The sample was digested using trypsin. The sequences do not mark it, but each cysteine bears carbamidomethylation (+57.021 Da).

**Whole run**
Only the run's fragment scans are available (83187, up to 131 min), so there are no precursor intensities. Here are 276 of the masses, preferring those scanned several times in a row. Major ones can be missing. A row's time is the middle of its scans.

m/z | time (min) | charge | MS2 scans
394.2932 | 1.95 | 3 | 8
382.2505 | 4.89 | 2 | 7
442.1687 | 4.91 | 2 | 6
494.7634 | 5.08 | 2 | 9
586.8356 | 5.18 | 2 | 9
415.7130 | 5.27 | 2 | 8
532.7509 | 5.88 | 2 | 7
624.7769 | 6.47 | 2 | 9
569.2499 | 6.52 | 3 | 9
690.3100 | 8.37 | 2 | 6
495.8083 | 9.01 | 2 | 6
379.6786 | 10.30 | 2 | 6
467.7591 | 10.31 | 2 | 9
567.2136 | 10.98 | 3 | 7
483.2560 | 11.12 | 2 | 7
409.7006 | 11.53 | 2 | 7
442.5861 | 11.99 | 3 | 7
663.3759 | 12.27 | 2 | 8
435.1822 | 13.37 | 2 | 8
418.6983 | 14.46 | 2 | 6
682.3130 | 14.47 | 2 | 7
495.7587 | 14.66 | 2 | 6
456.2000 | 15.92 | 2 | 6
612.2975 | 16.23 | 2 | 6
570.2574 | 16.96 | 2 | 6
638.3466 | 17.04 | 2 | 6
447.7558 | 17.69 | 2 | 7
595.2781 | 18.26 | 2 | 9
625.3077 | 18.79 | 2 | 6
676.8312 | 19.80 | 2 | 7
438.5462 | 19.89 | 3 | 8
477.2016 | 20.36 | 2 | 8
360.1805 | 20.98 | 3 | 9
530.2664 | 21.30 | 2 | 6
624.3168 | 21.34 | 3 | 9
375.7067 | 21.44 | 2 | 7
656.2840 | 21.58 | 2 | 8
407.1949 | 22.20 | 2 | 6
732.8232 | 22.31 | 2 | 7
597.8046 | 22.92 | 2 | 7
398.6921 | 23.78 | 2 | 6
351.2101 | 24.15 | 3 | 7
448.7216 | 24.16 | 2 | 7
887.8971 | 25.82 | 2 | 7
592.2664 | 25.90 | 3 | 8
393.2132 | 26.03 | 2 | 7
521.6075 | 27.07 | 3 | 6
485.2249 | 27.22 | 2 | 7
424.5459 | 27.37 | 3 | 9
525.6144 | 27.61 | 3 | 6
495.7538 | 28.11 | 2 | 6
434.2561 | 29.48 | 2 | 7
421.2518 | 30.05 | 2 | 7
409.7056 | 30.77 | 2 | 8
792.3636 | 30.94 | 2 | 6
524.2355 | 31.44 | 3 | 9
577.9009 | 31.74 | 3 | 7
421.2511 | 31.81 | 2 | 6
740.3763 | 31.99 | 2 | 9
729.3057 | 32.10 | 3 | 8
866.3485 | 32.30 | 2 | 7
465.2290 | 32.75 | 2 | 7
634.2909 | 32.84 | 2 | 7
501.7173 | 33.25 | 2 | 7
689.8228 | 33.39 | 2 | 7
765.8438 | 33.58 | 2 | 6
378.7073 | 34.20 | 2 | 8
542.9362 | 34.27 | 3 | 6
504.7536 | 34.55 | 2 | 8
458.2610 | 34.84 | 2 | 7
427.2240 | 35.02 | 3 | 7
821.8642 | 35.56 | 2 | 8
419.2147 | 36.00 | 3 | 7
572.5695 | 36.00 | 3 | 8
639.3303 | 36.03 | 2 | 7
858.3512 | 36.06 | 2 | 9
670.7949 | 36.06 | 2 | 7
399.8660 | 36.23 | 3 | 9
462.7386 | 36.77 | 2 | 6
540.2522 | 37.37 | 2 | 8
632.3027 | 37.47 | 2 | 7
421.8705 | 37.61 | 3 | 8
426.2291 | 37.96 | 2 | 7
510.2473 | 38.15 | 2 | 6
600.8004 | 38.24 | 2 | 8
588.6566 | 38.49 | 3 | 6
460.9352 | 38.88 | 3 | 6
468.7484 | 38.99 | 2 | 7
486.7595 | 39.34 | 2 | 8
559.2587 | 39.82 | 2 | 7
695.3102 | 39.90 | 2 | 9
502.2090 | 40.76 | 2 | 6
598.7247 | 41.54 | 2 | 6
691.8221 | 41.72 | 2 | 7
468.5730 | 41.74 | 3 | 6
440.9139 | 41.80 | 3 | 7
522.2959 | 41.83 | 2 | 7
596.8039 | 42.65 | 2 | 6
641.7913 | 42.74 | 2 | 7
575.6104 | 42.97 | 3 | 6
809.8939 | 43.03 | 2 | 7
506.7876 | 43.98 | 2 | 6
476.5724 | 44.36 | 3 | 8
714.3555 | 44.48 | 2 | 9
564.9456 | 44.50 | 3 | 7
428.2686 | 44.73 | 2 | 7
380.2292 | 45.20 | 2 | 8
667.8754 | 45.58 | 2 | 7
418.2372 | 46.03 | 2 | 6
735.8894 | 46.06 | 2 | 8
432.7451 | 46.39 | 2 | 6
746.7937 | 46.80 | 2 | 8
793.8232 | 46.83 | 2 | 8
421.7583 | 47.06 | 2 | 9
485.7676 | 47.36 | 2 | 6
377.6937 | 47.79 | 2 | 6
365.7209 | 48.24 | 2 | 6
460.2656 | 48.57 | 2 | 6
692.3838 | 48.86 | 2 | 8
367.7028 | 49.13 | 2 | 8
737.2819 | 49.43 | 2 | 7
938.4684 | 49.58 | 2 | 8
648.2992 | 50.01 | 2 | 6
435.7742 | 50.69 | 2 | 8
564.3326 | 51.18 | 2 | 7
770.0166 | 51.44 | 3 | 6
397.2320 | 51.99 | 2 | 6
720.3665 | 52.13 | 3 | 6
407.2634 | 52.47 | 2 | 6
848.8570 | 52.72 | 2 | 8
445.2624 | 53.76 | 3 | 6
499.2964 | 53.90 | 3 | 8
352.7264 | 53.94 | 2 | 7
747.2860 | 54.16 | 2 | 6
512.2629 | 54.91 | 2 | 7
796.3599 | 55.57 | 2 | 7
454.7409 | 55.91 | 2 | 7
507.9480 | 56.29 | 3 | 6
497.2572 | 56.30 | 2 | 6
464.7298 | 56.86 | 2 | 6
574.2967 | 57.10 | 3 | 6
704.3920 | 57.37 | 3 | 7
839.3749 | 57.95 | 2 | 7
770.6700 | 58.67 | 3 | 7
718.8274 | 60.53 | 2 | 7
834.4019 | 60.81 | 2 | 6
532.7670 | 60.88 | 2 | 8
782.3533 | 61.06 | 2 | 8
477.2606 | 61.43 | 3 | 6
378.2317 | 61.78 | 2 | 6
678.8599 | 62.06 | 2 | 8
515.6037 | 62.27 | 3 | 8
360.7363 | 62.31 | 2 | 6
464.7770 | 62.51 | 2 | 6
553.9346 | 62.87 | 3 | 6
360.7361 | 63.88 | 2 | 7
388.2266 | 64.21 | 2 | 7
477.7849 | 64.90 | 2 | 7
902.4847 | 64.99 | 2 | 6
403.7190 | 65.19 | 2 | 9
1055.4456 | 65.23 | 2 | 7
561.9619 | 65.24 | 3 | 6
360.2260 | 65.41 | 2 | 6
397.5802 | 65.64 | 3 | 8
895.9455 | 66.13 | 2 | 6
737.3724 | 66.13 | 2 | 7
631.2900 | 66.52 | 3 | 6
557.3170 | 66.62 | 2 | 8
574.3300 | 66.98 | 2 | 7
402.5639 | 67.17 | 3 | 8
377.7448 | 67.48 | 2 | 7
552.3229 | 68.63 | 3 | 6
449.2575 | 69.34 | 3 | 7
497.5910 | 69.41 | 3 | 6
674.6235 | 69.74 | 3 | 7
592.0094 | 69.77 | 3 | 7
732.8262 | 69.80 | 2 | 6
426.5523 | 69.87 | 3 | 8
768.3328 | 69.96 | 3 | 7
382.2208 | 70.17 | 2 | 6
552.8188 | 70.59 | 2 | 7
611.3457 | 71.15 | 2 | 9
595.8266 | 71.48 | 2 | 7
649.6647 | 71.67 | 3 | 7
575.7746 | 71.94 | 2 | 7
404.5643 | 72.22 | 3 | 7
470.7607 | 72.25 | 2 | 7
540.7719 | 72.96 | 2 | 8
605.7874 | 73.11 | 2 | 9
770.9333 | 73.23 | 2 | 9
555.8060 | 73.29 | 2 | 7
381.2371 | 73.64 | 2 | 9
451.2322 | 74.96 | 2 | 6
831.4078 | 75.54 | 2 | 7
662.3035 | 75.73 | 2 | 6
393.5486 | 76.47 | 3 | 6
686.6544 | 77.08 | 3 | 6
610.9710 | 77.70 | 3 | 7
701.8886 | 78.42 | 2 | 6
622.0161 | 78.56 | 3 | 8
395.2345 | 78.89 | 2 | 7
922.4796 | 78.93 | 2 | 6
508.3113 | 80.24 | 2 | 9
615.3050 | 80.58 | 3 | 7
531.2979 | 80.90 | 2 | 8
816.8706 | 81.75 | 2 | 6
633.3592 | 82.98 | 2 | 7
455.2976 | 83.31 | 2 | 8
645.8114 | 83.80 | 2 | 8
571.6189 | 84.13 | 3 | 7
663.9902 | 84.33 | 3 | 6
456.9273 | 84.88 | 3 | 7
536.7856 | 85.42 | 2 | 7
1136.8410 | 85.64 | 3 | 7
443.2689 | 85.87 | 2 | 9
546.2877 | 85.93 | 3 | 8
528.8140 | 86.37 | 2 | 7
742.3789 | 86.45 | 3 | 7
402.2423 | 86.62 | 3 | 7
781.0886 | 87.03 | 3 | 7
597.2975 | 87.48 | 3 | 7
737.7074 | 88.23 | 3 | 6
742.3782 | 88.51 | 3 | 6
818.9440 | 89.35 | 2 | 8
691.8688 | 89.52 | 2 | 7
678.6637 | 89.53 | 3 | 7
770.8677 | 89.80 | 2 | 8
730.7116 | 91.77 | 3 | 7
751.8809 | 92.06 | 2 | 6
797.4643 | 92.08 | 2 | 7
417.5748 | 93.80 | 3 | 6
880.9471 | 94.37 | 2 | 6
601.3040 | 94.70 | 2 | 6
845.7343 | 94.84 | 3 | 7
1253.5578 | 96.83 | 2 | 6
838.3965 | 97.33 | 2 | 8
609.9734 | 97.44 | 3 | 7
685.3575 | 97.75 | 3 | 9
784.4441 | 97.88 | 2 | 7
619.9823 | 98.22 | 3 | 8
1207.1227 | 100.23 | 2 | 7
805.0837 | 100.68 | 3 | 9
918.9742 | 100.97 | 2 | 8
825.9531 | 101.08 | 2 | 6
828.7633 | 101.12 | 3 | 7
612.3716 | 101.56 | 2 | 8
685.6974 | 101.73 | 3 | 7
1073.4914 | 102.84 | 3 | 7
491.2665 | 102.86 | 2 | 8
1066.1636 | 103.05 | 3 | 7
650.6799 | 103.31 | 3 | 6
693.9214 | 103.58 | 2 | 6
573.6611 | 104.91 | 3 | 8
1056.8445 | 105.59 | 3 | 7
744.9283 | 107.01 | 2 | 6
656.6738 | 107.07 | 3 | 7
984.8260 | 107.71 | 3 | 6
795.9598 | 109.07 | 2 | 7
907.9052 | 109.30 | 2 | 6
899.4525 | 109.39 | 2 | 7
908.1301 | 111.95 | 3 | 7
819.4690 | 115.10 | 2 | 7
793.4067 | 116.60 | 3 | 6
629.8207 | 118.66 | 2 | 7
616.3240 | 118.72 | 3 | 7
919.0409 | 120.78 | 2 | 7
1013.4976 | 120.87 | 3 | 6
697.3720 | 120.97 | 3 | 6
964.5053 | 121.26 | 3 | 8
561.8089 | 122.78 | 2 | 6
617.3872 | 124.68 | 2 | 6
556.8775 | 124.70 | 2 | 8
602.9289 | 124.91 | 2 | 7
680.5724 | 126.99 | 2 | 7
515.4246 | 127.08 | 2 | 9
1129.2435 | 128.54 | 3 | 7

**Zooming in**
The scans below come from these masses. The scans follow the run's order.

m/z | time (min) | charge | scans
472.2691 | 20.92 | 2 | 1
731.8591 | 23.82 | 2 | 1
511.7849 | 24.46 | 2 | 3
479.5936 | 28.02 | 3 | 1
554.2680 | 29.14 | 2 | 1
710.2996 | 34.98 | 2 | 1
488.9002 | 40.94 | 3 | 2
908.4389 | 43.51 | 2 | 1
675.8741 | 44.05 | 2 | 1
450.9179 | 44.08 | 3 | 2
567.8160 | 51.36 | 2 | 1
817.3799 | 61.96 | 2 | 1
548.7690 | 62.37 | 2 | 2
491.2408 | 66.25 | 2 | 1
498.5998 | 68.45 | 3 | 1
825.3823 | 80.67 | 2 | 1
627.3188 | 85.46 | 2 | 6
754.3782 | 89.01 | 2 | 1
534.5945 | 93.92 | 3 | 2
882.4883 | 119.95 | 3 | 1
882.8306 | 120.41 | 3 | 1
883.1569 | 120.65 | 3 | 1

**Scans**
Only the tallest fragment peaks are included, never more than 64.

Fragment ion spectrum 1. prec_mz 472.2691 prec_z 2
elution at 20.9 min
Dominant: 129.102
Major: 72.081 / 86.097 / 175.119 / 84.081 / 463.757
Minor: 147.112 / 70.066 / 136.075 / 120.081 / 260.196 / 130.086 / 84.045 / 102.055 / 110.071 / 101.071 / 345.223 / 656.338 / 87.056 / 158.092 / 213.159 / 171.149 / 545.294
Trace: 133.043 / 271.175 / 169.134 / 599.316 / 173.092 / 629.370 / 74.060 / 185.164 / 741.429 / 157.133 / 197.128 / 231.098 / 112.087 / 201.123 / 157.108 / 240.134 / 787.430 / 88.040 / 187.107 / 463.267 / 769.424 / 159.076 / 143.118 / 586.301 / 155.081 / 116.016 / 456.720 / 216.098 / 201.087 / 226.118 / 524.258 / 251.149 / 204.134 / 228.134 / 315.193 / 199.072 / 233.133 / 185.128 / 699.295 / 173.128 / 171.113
Fragment assignments:
175.12  y1
345.22  y3
545.29  y5
787.43  y7
599.32  b5
656.34  b6
769.42  b7
157.11  y1-H2O
158.09  y1-NH3
271.18  y2-NH3
741.43  a7
463.27  precursor-H2O++
463.76  precursor-NH3++
84.05  imm. E-H2O
86.10  imm. L/I
102.06  imm. E
112.09  imm. R-NH3
Suggested sequence: RLEAEGIR
Assignment confidence: likely, 70%
Other contenders: something unlisted (unlikely, 30%)

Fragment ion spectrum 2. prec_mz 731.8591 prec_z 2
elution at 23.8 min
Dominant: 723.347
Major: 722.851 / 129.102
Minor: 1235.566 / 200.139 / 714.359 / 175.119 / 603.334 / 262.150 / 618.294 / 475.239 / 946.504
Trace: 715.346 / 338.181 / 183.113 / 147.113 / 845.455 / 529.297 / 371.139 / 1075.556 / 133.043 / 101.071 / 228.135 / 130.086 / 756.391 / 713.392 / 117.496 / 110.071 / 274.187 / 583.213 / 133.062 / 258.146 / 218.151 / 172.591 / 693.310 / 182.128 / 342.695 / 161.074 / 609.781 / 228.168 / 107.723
Fragment assignments:
175.12  y1
338.18  y2
475.24  y3
603.33  y4
845.46  y6
946.50  y7
1075.56  y8
1235.57  y9
618.29  y9++
228.14  b2
714.36  y5-H2O
715.35  y5-NH3
609.78  y9-NH3++
371.14  b3-NH3
101.07  a1
200.14  a2
722.85  precursor-H2O++
723.35  precursor-NH3++
258.15  int. EK
110.07  imm. H
133.04  imm. C(cam)
Suggested sequence: QVCETLEKHYR
Assignment confidence: confident, 99%

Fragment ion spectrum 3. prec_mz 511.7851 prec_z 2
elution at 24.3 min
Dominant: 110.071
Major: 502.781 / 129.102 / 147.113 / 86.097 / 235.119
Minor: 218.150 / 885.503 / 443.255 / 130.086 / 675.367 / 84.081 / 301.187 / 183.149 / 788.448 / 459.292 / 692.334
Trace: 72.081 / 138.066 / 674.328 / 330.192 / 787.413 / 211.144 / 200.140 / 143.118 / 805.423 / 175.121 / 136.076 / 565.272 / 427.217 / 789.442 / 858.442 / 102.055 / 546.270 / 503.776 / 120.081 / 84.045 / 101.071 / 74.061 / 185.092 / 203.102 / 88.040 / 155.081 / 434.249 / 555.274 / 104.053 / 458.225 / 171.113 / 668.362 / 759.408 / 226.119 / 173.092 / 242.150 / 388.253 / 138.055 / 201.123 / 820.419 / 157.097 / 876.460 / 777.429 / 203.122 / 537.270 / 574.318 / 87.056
Fragment assignments:
147.11  y1
218.15  y2
388.25  y4
459.29  y5
574.32  y6
675.37  y7
788.45  y8
885.50  y9
443.26  y9++
235.12  b2
692.33  b7
805.42  b8
876.46  b9
129.10  y1-H2O
130.09  y1-NH3
200.14  y2-H2O
201.12  y2-NH3
434.25  y9-H2O++
330.19  b3-H2O
546.27  b5-H2O
674.33  b7-H2O
787.41  b8-H2O
858.44  b9-H2O
777.43  a8
502.78  precursor-H2O++
143.12  int. GI-CO
171.11  int. GI
183.15  int. PL-CO
211.14  int. PL
242.15  int. AGI
427.22  int. PLTD
555.27  int. PLTDAG
74.06  imm. T
84.08  imm. K-NH3
86.10  imm. L/I
88.04  imm. D
110.07  imm. H
Suggested sequence: HPLTDAGIAK
Assignment confidence: confident, 99%

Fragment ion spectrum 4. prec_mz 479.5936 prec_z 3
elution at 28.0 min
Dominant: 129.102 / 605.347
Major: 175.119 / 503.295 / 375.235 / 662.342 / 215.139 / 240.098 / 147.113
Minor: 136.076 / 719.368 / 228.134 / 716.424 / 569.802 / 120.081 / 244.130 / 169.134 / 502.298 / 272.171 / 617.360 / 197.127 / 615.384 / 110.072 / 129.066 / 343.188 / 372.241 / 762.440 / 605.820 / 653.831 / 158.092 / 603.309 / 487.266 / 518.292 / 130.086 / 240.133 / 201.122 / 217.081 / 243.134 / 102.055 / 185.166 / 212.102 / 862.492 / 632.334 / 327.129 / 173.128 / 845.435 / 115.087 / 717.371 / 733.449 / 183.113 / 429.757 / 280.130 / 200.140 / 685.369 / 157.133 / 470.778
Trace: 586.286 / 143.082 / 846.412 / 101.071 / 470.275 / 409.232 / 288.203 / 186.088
Fragment assignments:
175.12  y1
272.17  y2
409.23  y3
605.35  y5
733.45  y6
862.49  y7
569.80  y9++
662.34  y11++
228.13  b2
158.09  y1-NH3
716.42  y6-NH3
487.27  y8-H2O++
653.83  y11-NH3++
200.14  a2
102.06  imm. E
110.07  imm. H
120.08  imm. F
Suggested sequence: INAFEEKPVHPR
Assignment confidence: confident, 99%

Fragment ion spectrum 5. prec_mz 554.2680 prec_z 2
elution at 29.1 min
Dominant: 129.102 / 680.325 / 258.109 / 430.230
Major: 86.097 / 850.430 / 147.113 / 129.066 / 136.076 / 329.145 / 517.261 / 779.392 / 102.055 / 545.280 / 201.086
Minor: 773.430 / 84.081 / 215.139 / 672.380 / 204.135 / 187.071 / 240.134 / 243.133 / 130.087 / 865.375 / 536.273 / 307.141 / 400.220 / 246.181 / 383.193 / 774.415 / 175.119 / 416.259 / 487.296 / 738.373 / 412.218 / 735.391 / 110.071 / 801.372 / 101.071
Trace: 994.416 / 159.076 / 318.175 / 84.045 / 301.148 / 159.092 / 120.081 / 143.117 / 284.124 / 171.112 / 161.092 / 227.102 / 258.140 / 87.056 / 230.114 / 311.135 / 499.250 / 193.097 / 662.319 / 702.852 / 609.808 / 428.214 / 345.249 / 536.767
Fragment assignments:
147.11  y1
204.14  y2
430.23  y4
517.26  y5
680.33  y6
779.39  y7
850.43  y8
129.07  b2
258.11  b3
329.15  b4
428.21  b5
129.10  y1-H2O
130.09  y1-NH3
412.22  y4-H2O
499.25  y5-H2O
662.32  y6-H2O
311.14  b4-H2O
101.07  a2
230.11  a3
301.15  a4
400.22  a5
143.12  int. AV-CO
159.08  int. GE-CO
171.11  int. AV
187.07  int. GE
201.09  int. EA
227.10  int. PE
284.12  int. PEG
84.05  imm. E-H2O
84.08  imm. K-NH3
102.06  imm. E
136.08  imm. Y
Suggested sequence: AGEAVYSPEGK
Assignment confidence: confident, 99%
Looks chimeric with: GGGYTGQAGAIR [z=2] - y1 175.12, y4 416.26, y5 487.30, y7 672.38, y8 773.43

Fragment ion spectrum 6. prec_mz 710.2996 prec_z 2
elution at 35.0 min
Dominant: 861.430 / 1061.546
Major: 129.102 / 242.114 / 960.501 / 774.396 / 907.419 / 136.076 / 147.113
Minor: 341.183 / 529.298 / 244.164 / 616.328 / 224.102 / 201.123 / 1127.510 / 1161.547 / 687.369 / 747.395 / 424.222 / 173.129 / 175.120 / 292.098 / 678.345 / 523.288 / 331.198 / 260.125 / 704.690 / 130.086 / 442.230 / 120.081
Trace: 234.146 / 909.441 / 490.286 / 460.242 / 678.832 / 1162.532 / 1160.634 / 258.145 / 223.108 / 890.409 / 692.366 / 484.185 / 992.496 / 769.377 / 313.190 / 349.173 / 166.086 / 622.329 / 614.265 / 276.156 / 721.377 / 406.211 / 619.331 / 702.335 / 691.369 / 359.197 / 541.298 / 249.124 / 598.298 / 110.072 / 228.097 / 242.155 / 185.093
Fragment assignments:
147.11  y1
276.16  y2
490.29  y4
619.33  y5
747.40  y7
907.42  y8
1127.51  y10
292.10  b3
129.10  y1-H2O
130.09  y1-NH3
258.15  y2-H2O
890.41  y8-NH3
228.10  b3-CH4SO
136.08  imm. Y
Suggested sequence: SGM[Oxidation]GYCGAETIEK at M+1
Assignment confidence: confident, 99%

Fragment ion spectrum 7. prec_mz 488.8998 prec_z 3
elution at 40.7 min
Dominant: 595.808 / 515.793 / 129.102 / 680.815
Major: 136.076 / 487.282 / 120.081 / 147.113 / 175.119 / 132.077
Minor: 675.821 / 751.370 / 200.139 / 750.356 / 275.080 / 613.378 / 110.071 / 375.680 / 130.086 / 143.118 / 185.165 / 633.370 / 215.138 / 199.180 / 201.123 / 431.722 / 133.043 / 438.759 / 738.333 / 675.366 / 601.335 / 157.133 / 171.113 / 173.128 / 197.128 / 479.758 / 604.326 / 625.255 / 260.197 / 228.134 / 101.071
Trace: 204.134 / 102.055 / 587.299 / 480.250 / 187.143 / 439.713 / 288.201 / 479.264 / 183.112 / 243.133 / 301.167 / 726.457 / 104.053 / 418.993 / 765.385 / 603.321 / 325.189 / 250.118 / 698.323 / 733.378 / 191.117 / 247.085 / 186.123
Fragment assignments:
175.12  y1
288.20  y2
633.37  y5
438.76  y7++
487.28  y8++
515.79  y9++
595.81  y10++
675.82  y11++
275.08  b2
186.12  y3-H2O++
587.30  y10-NH3++
247.09  a2
120.08  imm. F
133.04  imm. C(cam)
Suggested sequence: NCCGPSRPFTLR
Assignment confidence: confident, 99%

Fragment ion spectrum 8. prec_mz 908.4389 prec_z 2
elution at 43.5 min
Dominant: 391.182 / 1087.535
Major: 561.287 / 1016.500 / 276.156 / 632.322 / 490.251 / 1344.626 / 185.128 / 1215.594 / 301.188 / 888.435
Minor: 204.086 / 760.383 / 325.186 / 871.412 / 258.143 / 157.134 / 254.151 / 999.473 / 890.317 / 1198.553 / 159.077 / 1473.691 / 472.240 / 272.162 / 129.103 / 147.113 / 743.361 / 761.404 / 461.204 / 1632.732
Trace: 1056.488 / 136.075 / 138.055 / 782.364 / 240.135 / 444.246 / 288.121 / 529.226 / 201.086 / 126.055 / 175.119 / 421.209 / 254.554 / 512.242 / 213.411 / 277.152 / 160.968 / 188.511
Fragment assignments:
147.11  y1
276.16  y2
391.18  y3
490.25  y4
561.29  y5
632.32  y6
760.38  y7
888.44  y8
1016.50  y9
1087.54  y10
1215.59  y11
1344.63  y12
1473.69  y13
185.13  b2
272.16  b3
472.24  b5
1056.49  b10
129.10  y1-H2O
258.14  y2-H2O
743.36  y7-NH3
871.41  y8-NH3
999.47  y9-NH3
254.15  b3-H2O
325.19  b4-H2O
782.36  b8-H2O
157.13  a2
444.25  a5
159.08  int. SA
201.09  int. AE
288.12  int. SAE
Suggested sequence: ALSAEEQAQQQAAVDEK
Assignment confidence: confident, 99%

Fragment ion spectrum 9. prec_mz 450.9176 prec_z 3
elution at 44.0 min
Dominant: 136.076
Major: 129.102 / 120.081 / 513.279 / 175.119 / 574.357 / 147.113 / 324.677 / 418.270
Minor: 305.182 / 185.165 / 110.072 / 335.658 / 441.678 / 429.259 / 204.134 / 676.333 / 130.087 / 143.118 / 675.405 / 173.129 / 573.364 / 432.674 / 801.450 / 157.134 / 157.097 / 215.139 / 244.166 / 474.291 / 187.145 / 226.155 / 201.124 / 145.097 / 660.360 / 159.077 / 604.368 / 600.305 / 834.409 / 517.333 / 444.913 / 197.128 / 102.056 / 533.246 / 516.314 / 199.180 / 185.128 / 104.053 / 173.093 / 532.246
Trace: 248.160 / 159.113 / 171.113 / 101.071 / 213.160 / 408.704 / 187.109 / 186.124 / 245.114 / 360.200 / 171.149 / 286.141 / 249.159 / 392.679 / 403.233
Fragment assignments:
147.11  y1
204.13  y2
305.18  y3
418.27  y4
517.33  y5
574.36  y6
675.41  y7
513.28  b4
834.41  b7
129.10  y1-H2O
130.09  y1-NH3
186.12  y2-H2O
187.11  y2-NH3
201.12  y4-NH3++
408.70  b7-H2O++
444.91  precursor-H2O+++
102.06  imm. E
136.08  imm. Y
Suggested sequence: IRNEYTGVLTGK
Assignment confidence: confident, 99%

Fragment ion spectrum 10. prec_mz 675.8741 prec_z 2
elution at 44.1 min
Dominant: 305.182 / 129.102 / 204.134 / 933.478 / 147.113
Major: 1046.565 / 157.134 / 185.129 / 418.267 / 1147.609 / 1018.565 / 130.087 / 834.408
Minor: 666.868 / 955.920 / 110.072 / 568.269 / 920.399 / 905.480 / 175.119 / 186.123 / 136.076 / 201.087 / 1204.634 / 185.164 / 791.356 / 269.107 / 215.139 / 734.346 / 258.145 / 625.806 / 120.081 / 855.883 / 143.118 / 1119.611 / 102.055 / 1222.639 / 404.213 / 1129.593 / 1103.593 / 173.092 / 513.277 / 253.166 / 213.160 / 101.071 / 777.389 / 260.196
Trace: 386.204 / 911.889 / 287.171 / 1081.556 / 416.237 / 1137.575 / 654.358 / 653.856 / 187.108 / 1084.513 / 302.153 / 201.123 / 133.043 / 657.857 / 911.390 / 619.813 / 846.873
Same neutral mass as scan 9, in a different charge state and at about the same time. Recurring here: that scan's b4, b7, y1, y2, y3 and y4.
Fragment assignments:
147.11  y1
204.13  y2
305.18  y3
418.27  y4
1081.56  y10
513.28  b4
777.39  b6
834.41  b7
933.48  b8
1046.57  b9
1147.61  b10
1204.63  b11
129.10  y1-H2O
130.09  y1-NH3
186.12  y2-H2O
187.11  y2-NH3
287.17  y3-H2O
253.17  b2-NH3
1129.59  b10-H2O
905.48  a8
1018.57  a9
1119.61  a10
666.87  precursor-H2O++
185.16  int. VL-CO
213.16  int. VL
215.14  int. LT
258.15  int. TGV
102.06  imm. E
136.08  imm. Y
Suggested sequence: IRNEYTGVLTGK
Assignment confidence: confident, 99%

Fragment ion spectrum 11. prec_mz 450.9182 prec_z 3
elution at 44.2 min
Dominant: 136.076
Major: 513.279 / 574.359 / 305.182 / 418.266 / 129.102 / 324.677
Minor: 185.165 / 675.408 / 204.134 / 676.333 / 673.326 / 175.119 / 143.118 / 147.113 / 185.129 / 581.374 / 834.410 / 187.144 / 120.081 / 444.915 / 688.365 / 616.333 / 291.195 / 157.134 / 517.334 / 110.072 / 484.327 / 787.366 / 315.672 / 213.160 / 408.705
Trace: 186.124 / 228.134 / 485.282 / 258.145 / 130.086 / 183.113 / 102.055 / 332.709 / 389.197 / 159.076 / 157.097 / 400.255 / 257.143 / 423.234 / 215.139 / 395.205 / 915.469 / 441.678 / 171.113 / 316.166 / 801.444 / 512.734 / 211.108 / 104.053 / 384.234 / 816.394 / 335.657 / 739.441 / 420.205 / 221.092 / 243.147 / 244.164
Same neutral mass as scan 10, in a different charge state and at about the same time. Recurring here: scan 10's b4, b7, y1, y2, y3 and y4.
Fragment assignments:
147.11  y1
204.13  y2
305.18  y3
418.27  y4
517.33  y5
574.36  y6
675.41  y7
384.23  b3
513.28  b4
257.14  b4++
676.33  b5
389.20  b6++
834.41  b7
129.10  y1-H2O
130.09  y1-NH3
186.12  y2-H2O
400.26  y4-H2O
816.39  b7-H2O
408.71  b7-H2O++
915.47  b8-H2O
485.28  a4
444.92  precursor-H2O+++
157.10  int. GV
159.08  int. TG
185.17  int. VL-CO
187.14  int. LT-CO
213.16  int. VL
215.14  int. LT
258.15  int. TGV
102.06  imm. E
136.08  imm. Y
Suggested sequence: IRNEYTGVLTGK
Assignment confidence: confident, 99%

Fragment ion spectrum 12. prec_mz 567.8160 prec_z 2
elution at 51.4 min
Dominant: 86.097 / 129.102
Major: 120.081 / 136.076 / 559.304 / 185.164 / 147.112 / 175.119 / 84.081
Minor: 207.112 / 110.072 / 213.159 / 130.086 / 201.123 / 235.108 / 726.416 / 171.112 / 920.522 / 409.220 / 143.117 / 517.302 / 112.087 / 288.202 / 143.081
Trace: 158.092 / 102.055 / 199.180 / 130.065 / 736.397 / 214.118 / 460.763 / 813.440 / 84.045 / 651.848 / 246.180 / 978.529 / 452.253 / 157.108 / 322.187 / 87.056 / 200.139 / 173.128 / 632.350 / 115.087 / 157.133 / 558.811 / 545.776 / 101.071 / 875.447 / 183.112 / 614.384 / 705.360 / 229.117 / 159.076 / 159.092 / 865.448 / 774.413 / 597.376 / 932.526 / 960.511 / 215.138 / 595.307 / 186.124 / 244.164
Fragment assignments:
175.12  y1
322.19  y2
409.22  y3
736.40  y6
865.45  y7
978.53  y8
597.38  b5
726.42  b6
813.44  b7
960.51  b8
157.11  y1-H2O
158.09  y1-NH3
932.53  a8
558.81  precursor-H2O++
559.30  precursor-NH3++
84.05  imm. E-H2O
86.10  imm. L/I
102.06  imm. E
112.09  imm. R-NH3
120.08  imm. F
Suggested sequence: RLEVVESFR
Assignment confidence: confident, 99%

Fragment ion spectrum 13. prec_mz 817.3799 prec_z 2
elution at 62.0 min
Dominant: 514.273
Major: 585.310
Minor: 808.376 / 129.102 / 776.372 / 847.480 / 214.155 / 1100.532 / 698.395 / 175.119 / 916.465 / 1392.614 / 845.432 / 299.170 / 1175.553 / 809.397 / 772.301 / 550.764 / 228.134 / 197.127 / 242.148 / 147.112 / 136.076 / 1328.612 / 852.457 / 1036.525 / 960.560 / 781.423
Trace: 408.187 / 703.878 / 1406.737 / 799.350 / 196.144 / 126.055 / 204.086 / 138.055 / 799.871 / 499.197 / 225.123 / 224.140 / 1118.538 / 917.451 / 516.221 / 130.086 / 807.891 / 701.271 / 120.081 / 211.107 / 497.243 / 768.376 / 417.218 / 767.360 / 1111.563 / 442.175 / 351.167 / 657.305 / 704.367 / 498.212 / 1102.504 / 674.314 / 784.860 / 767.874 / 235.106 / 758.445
Fragment assignments:
175.12  y1
417.22  y4
514.27  y5
585.31  y6
698.40  y7
845.43  y8
916.47  y9
1118.54  y10
1175.55  y11
1392.61  y13
242.15  b2
299.17  b3
516.22  b5
497.24  y5-NH3
1111.56  y11-CH4SO
1328.61  y13-CH4SO
224.14  b2-H2O
225.12  b2-NH3
442.18  b4-NH3
498.21  b5-H2O
499.20  b5-NH3
701.27  b6-NH3
772.30  b7-NH3
214.16  a2
808.38  precursor-H2O++
Suggested sequence: QLGCGW[Oxidation]AM[Oxidation]LAPGNAR
Assignment confidence: probable, 90%

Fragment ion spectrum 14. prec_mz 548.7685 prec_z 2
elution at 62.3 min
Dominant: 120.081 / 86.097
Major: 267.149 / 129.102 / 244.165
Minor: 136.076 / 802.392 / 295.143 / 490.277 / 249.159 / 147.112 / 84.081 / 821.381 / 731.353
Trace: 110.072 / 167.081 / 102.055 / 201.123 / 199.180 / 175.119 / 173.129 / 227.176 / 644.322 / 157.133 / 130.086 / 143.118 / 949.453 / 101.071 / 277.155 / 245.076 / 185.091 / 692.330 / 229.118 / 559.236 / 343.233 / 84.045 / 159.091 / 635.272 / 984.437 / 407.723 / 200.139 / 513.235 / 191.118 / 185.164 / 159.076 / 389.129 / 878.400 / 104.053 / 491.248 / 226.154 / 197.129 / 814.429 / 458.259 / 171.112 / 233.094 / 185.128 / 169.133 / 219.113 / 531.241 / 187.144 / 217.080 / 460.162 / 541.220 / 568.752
Fragment assignments:
147.11  y1
244.17  y2
343.23  y3
458.26  y4
644.32  y6
731.35  y7
802.39  y8
949.45  y9
295.14  b2
129.10  y1-H2O
130.09  y1-NH3
226.15  y2-H2O
267.15  a2
159.08  int. AS
169.13  int. VP-CO
191.12  int. FA-CO
197.13  int. VP
219.11  int. FA
389.13  int. SADD
84.08  imm. K-NH3
120.08  imm. F
Suggested sequence: FFASADDVPK
Assignment confidence: confident, 99%

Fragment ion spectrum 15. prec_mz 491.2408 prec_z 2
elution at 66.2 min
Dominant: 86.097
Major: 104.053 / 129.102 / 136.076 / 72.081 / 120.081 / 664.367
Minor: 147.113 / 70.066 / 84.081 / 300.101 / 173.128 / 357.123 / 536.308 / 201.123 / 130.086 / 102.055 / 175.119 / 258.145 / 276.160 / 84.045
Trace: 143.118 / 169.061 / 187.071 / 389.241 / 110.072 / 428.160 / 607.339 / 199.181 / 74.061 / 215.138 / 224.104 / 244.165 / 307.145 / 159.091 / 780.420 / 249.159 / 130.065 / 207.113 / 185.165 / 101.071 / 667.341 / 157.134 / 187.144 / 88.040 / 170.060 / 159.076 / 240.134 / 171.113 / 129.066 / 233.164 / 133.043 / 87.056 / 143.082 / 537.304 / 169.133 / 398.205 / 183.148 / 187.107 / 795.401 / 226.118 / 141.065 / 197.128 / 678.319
Fragment assignments:
147.11  y1
276.16  y2
389.24  y3
536.31  y4
607.34  y5
664.37  y6
795.40  y7
398.21  y7++
187.07  b2
129.10  y1-H2O
130.09  y1-NH3
258.15  y2-H2O
169.06  b2-H2O
300.10  b3-H2O
357.12  b4-H2O
428.16  b5-H2O
102.06  a1
159.08  a2
101.07  int. GA-CO
129.07  int. GA
84.05  imm. E-H2O
84.08  imm. K-NH3
86.10  imm. L/I
104.05  imm. M
120.08  imm. F
Suggested sequence: EGMGAFLEK
Assignment confidence: confident, 99%

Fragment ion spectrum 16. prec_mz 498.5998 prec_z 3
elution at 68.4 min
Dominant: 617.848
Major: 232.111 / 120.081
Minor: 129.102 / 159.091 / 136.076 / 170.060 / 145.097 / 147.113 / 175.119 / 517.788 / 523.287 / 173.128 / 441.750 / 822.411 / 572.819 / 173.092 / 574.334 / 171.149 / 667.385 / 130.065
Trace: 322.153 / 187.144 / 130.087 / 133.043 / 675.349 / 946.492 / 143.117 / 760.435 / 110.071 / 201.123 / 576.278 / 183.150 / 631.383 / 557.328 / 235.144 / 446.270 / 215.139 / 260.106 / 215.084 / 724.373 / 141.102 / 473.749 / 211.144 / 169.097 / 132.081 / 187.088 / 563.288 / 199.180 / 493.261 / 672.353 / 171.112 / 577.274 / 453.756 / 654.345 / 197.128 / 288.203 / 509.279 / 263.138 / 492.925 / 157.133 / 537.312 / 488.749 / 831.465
Fragment assignments:
175.12  y1
446.27  y4
631.38  y6
760.44  y7
831.47  y8
946.49  y9
473.75  y9++
523.29  y10++
572.82  y11++
654.35  y12++
322.15  a2
492.93  precursor-NH3+++
136.08  imm. Y
159.09  imm. W
493.26  precursor-NH3+++ isotope
Suggested sequence: WYVVDAEGKTLGR
Assignment confidence: probable, 90%

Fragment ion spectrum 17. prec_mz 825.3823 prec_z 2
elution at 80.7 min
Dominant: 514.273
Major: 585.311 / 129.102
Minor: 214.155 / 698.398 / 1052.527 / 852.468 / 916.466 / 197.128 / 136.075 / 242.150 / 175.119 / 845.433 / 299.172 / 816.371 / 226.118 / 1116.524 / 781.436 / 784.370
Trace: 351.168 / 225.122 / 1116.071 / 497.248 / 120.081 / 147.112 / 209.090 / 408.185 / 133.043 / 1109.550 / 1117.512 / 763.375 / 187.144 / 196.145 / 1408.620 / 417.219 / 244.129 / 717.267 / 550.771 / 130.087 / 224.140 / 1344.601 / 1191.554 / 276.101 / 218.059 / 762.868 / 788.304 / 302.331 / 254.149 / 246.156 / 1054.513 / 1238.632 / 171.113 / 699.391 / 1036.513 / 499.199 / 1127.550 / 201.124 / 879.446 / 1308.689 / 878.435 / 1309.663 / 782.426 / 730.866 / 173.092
Compared with scan 13, this peptide measures about 16.00 Da heavier. Shared peaks include that scan's b3, y1, y4, y5, y6, y7, y8 and y9. Shifted by that mass: scan 13's y11 to 1191.55, y13 to 1408.62.
Fragment assignments:
175.12  y1
246.16  y2
417.22  y4
514.27  y5
585.31  y6
698.40  y7
845.43  y8
916.47  y9
1191.55  y11
1408.62  y13
242.15  b2
299.17  b3
497.25  y5-NH3
781.44  y8-CH4SO
852.47  y9-CH4SO
1117.51  y10-NH3
224.14  b2-H2O
225.12  b2-NH3
499.20  b5-NH3
717.27  b6-NH3
788.30  b7-NH3
214.16  a2
816.37  precursor-H2O++
171.11  int. LG
218.06  int. GC
226.12  int. APG
133.04  imm. C(cam)
Suggested sequence: QLGCGW[Dioxidation]AM[Oxidation]LAPGNAR
Assignment confidence: probable, 90%

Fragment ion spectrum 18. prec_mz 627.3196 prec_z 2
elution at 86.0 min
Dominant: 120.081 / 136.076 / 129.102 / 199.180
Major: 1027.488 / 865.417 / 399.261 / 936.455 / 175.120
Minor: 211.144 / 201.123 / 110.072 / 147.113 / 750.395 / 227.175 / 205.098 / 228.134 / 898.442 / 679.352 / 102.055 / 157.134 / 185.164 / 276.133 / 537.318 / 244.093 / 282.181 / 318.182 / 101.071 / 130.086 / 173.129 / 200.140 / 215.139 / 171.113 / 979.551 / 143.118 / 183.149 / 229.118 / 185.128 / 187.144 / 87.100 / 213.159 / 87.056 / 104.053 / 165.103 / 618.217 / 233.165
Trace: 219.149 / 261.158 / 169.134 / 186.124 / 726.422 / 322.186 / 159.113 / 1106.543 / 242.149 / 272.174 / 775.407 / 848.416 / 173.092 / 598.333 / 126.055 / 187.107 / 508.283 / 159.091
Fragment assignments:
175.12  y1
508.28  y4
679.35  y6
750.40  y7
865.42  y8
936.46  y9
205.10  b2
318.18  b3
242.15  int. GLA
244.09  int. DAG
87.06  imm. N
120.08  imm. F
136.08  imm. Y
Suggested sequence: FGLADAGNIYGR
Assignment confidence: confident, 99%

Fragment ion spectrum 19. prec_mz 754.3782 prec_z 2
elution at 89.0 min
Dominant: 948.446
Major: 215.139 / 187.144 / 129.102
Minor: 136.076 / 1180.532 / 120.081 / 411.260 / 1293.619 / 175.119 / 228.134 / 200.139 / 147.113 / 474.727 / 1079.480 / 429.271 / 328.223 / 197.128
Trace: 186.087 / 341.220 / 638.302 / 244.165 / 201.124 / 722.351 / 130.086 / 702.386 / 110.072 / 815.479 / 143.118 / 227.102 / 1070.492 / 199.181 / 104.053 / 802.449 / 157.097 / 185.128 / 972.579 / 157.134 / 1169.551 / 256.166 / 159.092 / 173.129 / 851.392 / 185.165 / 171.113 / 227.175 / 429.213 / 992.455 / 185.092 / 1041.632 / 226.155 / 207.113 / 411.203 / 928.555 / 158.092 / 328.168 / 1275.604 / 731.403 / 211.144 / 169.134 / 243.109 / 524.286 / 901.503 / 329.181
Fragment assignments:
175.12  y1
722.35  y6
851.39  y7
948.45  y8
474.73  y8++
1079.48  y9
1180.53  y10
1293.62  y11
215.14  b2
328.22  b3
429.27  b4
158.09  y1-NH3
1275.60  y11-H2O
638.30  y11-H2O++
197.13  b2-H2O
411.26  b4-H2O
187.14  a2
199.18  int. IL-CO
227.10  int. PE
227.18  int. IL
104.05  imm. M
Suggested sequence: TILTMPETMSVER
Assignment confidence: confident, 99%

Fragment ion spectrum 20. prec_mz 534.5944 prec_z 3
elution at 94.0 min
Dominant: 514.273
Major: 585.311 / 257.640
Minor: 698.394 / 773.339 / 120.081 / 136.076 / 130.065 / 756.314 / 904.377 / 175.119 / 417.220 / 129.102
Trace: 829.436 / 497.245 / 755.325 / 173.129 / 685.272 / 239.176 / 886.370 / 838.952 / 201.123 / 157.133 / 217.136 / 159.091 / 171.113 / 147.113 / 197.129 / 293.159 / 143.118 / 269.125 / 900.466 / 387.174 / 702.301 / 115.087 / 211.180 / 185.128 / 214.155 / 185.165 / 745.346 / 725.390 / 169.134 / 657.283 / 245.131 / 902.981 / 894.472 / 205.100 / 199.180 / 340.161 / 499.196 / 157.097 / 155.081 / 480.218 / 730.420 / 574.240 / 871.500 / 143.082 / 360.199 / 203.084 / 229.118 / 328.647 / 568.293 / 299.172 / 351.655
Compared with scan 13, this peptide measures about 31.98 Da lighter. The peaks in common include that scan's b3, y1, y4, y5, y6 and y7.
Fragment assignments:
175.12  y1
360.20  y3
417.22  y4
514.27  y5
257.64  y5++
585.31  y6
293.16  y6++
698.39  y7
829.44  y8
900.47  y9
299.17  b3
702.30  b6
773.34  b7
904.38  b8
497.25  y5-NH3
499.20  b5-NH3
685.27  b6-NH3
755.33  b7-H2O
756.31  b7-NH3
886.37  b8-H2O
214.16  a2
745.35  a7
143.12  int. LG-CO
155.08  int. PG
157.13  int. LA-CO
171.11  int. LG
185.13  int. LA
203.08  int. AM
217.14  int. ML-CO
245.13  int. ML
269.13  int. PGN
340.16  int. APGN
159.09  imm. W
Suggested sequence: QLGCGWAMLAPGNAR
Assignment confidence: confident, 99%

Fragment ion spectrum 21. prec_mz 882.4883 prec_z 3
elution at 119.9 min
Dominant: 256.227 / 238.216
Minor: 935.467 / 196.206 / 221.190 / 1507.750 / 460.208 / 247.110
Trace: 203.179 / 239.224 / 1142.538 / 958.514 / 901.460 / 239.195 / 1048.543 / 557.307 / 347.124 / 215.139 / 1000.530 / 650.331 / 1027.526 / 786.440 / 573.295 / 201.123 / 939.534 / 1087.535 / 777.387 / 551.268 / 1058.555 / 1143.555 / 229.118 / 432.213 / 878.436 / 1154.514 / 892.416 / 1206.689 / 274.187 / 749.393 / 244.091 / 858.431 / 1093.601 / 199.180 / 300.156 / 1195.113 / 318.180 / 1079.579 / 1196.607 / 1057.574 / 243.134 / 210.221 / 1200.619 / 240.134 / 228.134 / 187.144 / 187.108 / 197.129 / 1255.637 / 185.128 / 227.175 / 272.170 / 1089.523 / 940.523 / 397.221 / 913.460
Fragment assignments:
913.46  y8
1027.53  y10
1142.54  y11
1255.64  y12
227.18  b2
939.53  b9
1093.60  b11
1206.69  b12
187.11  y2-NH3
201.12  y4-NH3++
749.39  y7-NH3
199.18  a2
Suggested sequence: IIGLSLENVPGLLAIDGGFFSNLTGK
Assignment confidence: likely, 65%
Other contenders: something unlisted (unlikely, 35%)

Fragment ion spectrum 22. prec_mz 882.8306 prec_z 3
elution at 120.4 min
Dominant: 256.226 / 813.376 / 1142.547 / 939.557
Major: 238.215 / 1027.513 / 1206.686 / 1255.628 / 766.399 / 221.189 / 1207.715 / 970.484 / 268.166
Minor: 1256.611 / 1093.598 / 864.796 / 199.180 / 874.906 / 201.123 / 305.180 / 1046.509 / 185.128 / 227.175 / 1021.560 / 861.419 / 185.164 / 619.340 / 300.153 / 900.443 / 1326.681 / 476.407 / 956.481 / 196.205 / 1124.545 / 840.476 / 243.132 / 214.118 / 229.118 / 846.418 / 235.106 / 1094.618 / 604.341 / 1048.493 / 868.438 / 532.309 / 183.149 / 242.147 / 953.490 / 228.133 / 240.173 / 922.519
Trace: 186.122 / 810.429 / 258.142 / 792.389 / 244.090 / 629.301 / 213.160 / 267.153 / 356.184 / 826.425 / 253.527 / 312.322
Fragment assignments:
305.18  y3
532.31  y5
619.34  y6
766.40  y7
970.48  y9
1027.51  y10
1142.55  y11
1255.63  y12
1326.68  y13
227.18  b2
840.48  b8
939.56  b9
1206.69  b12
186.12  y2-H2O
201.12  y4-NH3++
258.14  y5-NH3++
953.49  y9-NH3
1124.55  y11-H2O
922.52  b9-NH3
199.18  a2
268.17  int. PGL
300.15  int. AID
Suggested sequence: IIGLSLENVPGLLAIDGGFFSNLTGK at M+1
Assignment confidence: confident, 99%

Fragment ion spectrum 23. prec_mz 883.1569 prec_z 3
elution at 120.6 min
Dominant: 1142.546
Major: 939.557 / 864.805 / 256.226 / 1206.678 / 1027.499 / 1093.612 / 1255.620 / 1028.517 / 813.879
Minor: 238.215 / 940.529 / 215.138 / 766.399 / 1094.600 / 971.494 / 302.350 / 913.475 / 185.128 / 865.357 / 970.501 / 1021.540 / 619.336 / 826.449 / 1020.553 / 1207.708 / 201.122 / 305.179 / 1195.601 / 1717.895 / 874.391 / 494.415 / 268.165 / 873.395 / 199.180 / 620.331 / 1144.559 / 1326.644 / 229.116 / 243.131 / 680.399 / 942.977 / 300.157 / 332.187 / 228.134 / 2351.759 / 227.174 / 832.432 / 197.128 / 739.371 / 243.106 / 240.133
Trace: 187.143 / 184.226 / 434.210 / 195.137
Fragment assignments:
305.18  y3
619.34  y6
766.40  y7
913.48  y8
970.50  y9
1027.50  y10
1142.55  y11
1255.62  y12
1326.64  y13
227.17  b2
939.56  b9
1093.61  b11
1206.68  b12
201.12  y4-NH3++
199.18  a2
268.17  int. PGL
Suggested sequence: IIGLSLENVPGLLAIDGGFFSNLTGK at M+2
Assignment confidence: possible, 55%
Other contenders: IIGLSLEN[Deamidated]VPGLLAIDGGFFSNLTGK at M+1 (unlikely, 35%)

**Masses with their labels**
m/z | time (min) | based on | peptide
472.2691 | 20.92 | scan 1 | RLEAEGIR (uncertain)
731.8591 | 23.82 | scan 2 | QVCETLEKHYR
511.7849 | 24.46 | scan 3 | HPLTDAGIAK
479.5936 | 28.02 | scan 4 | INAFEEKPVHPR
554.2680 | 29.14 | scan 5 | AGEAVYSPEGK
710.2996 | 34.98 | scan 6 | SGM[Oxidation]GYCGAETIEK at M+1
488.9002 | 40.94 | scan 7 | NCCGPSRPFTLR
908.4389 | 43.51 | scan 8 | ALSAEEQAQQQAAVDEK
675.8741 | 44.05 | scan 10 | IRNEYTGVLTGK
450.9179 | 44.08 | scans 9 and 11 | IRNEYTGVLTGK
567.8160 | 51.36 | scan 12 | RLEVVESFR
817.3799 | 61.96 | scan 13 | QLGCGW[Oxidation]AM[Oxidation]LAPGNAR
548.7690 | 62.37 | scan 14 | FFASADDVPK
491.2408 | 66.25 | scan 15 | EGMGAFLEK
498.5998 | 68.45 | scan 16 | WYVVDAEGKTLGR
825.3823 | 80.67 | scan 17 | QLGCGW[Dioxidation]AM[Oxidation]LAPGNAR
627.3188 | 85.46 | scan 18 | FGLADAGNIYGR
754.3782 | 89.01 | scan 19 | TILTMPETMSVER
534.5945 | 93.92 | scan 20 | QLGCGWAMLAPGNAR
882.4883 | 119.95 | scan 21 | IIGLSLENVPGLLAIDGGFFSNLTGK (uncertain)
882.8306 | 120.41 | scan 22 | IIGLSLENVPGLLAIDGGFFSNLTGK at M+1
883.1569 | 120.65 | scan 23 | IIGLSLENVPGLLAIDGGFFSNLTGK at M+2 (uncertain)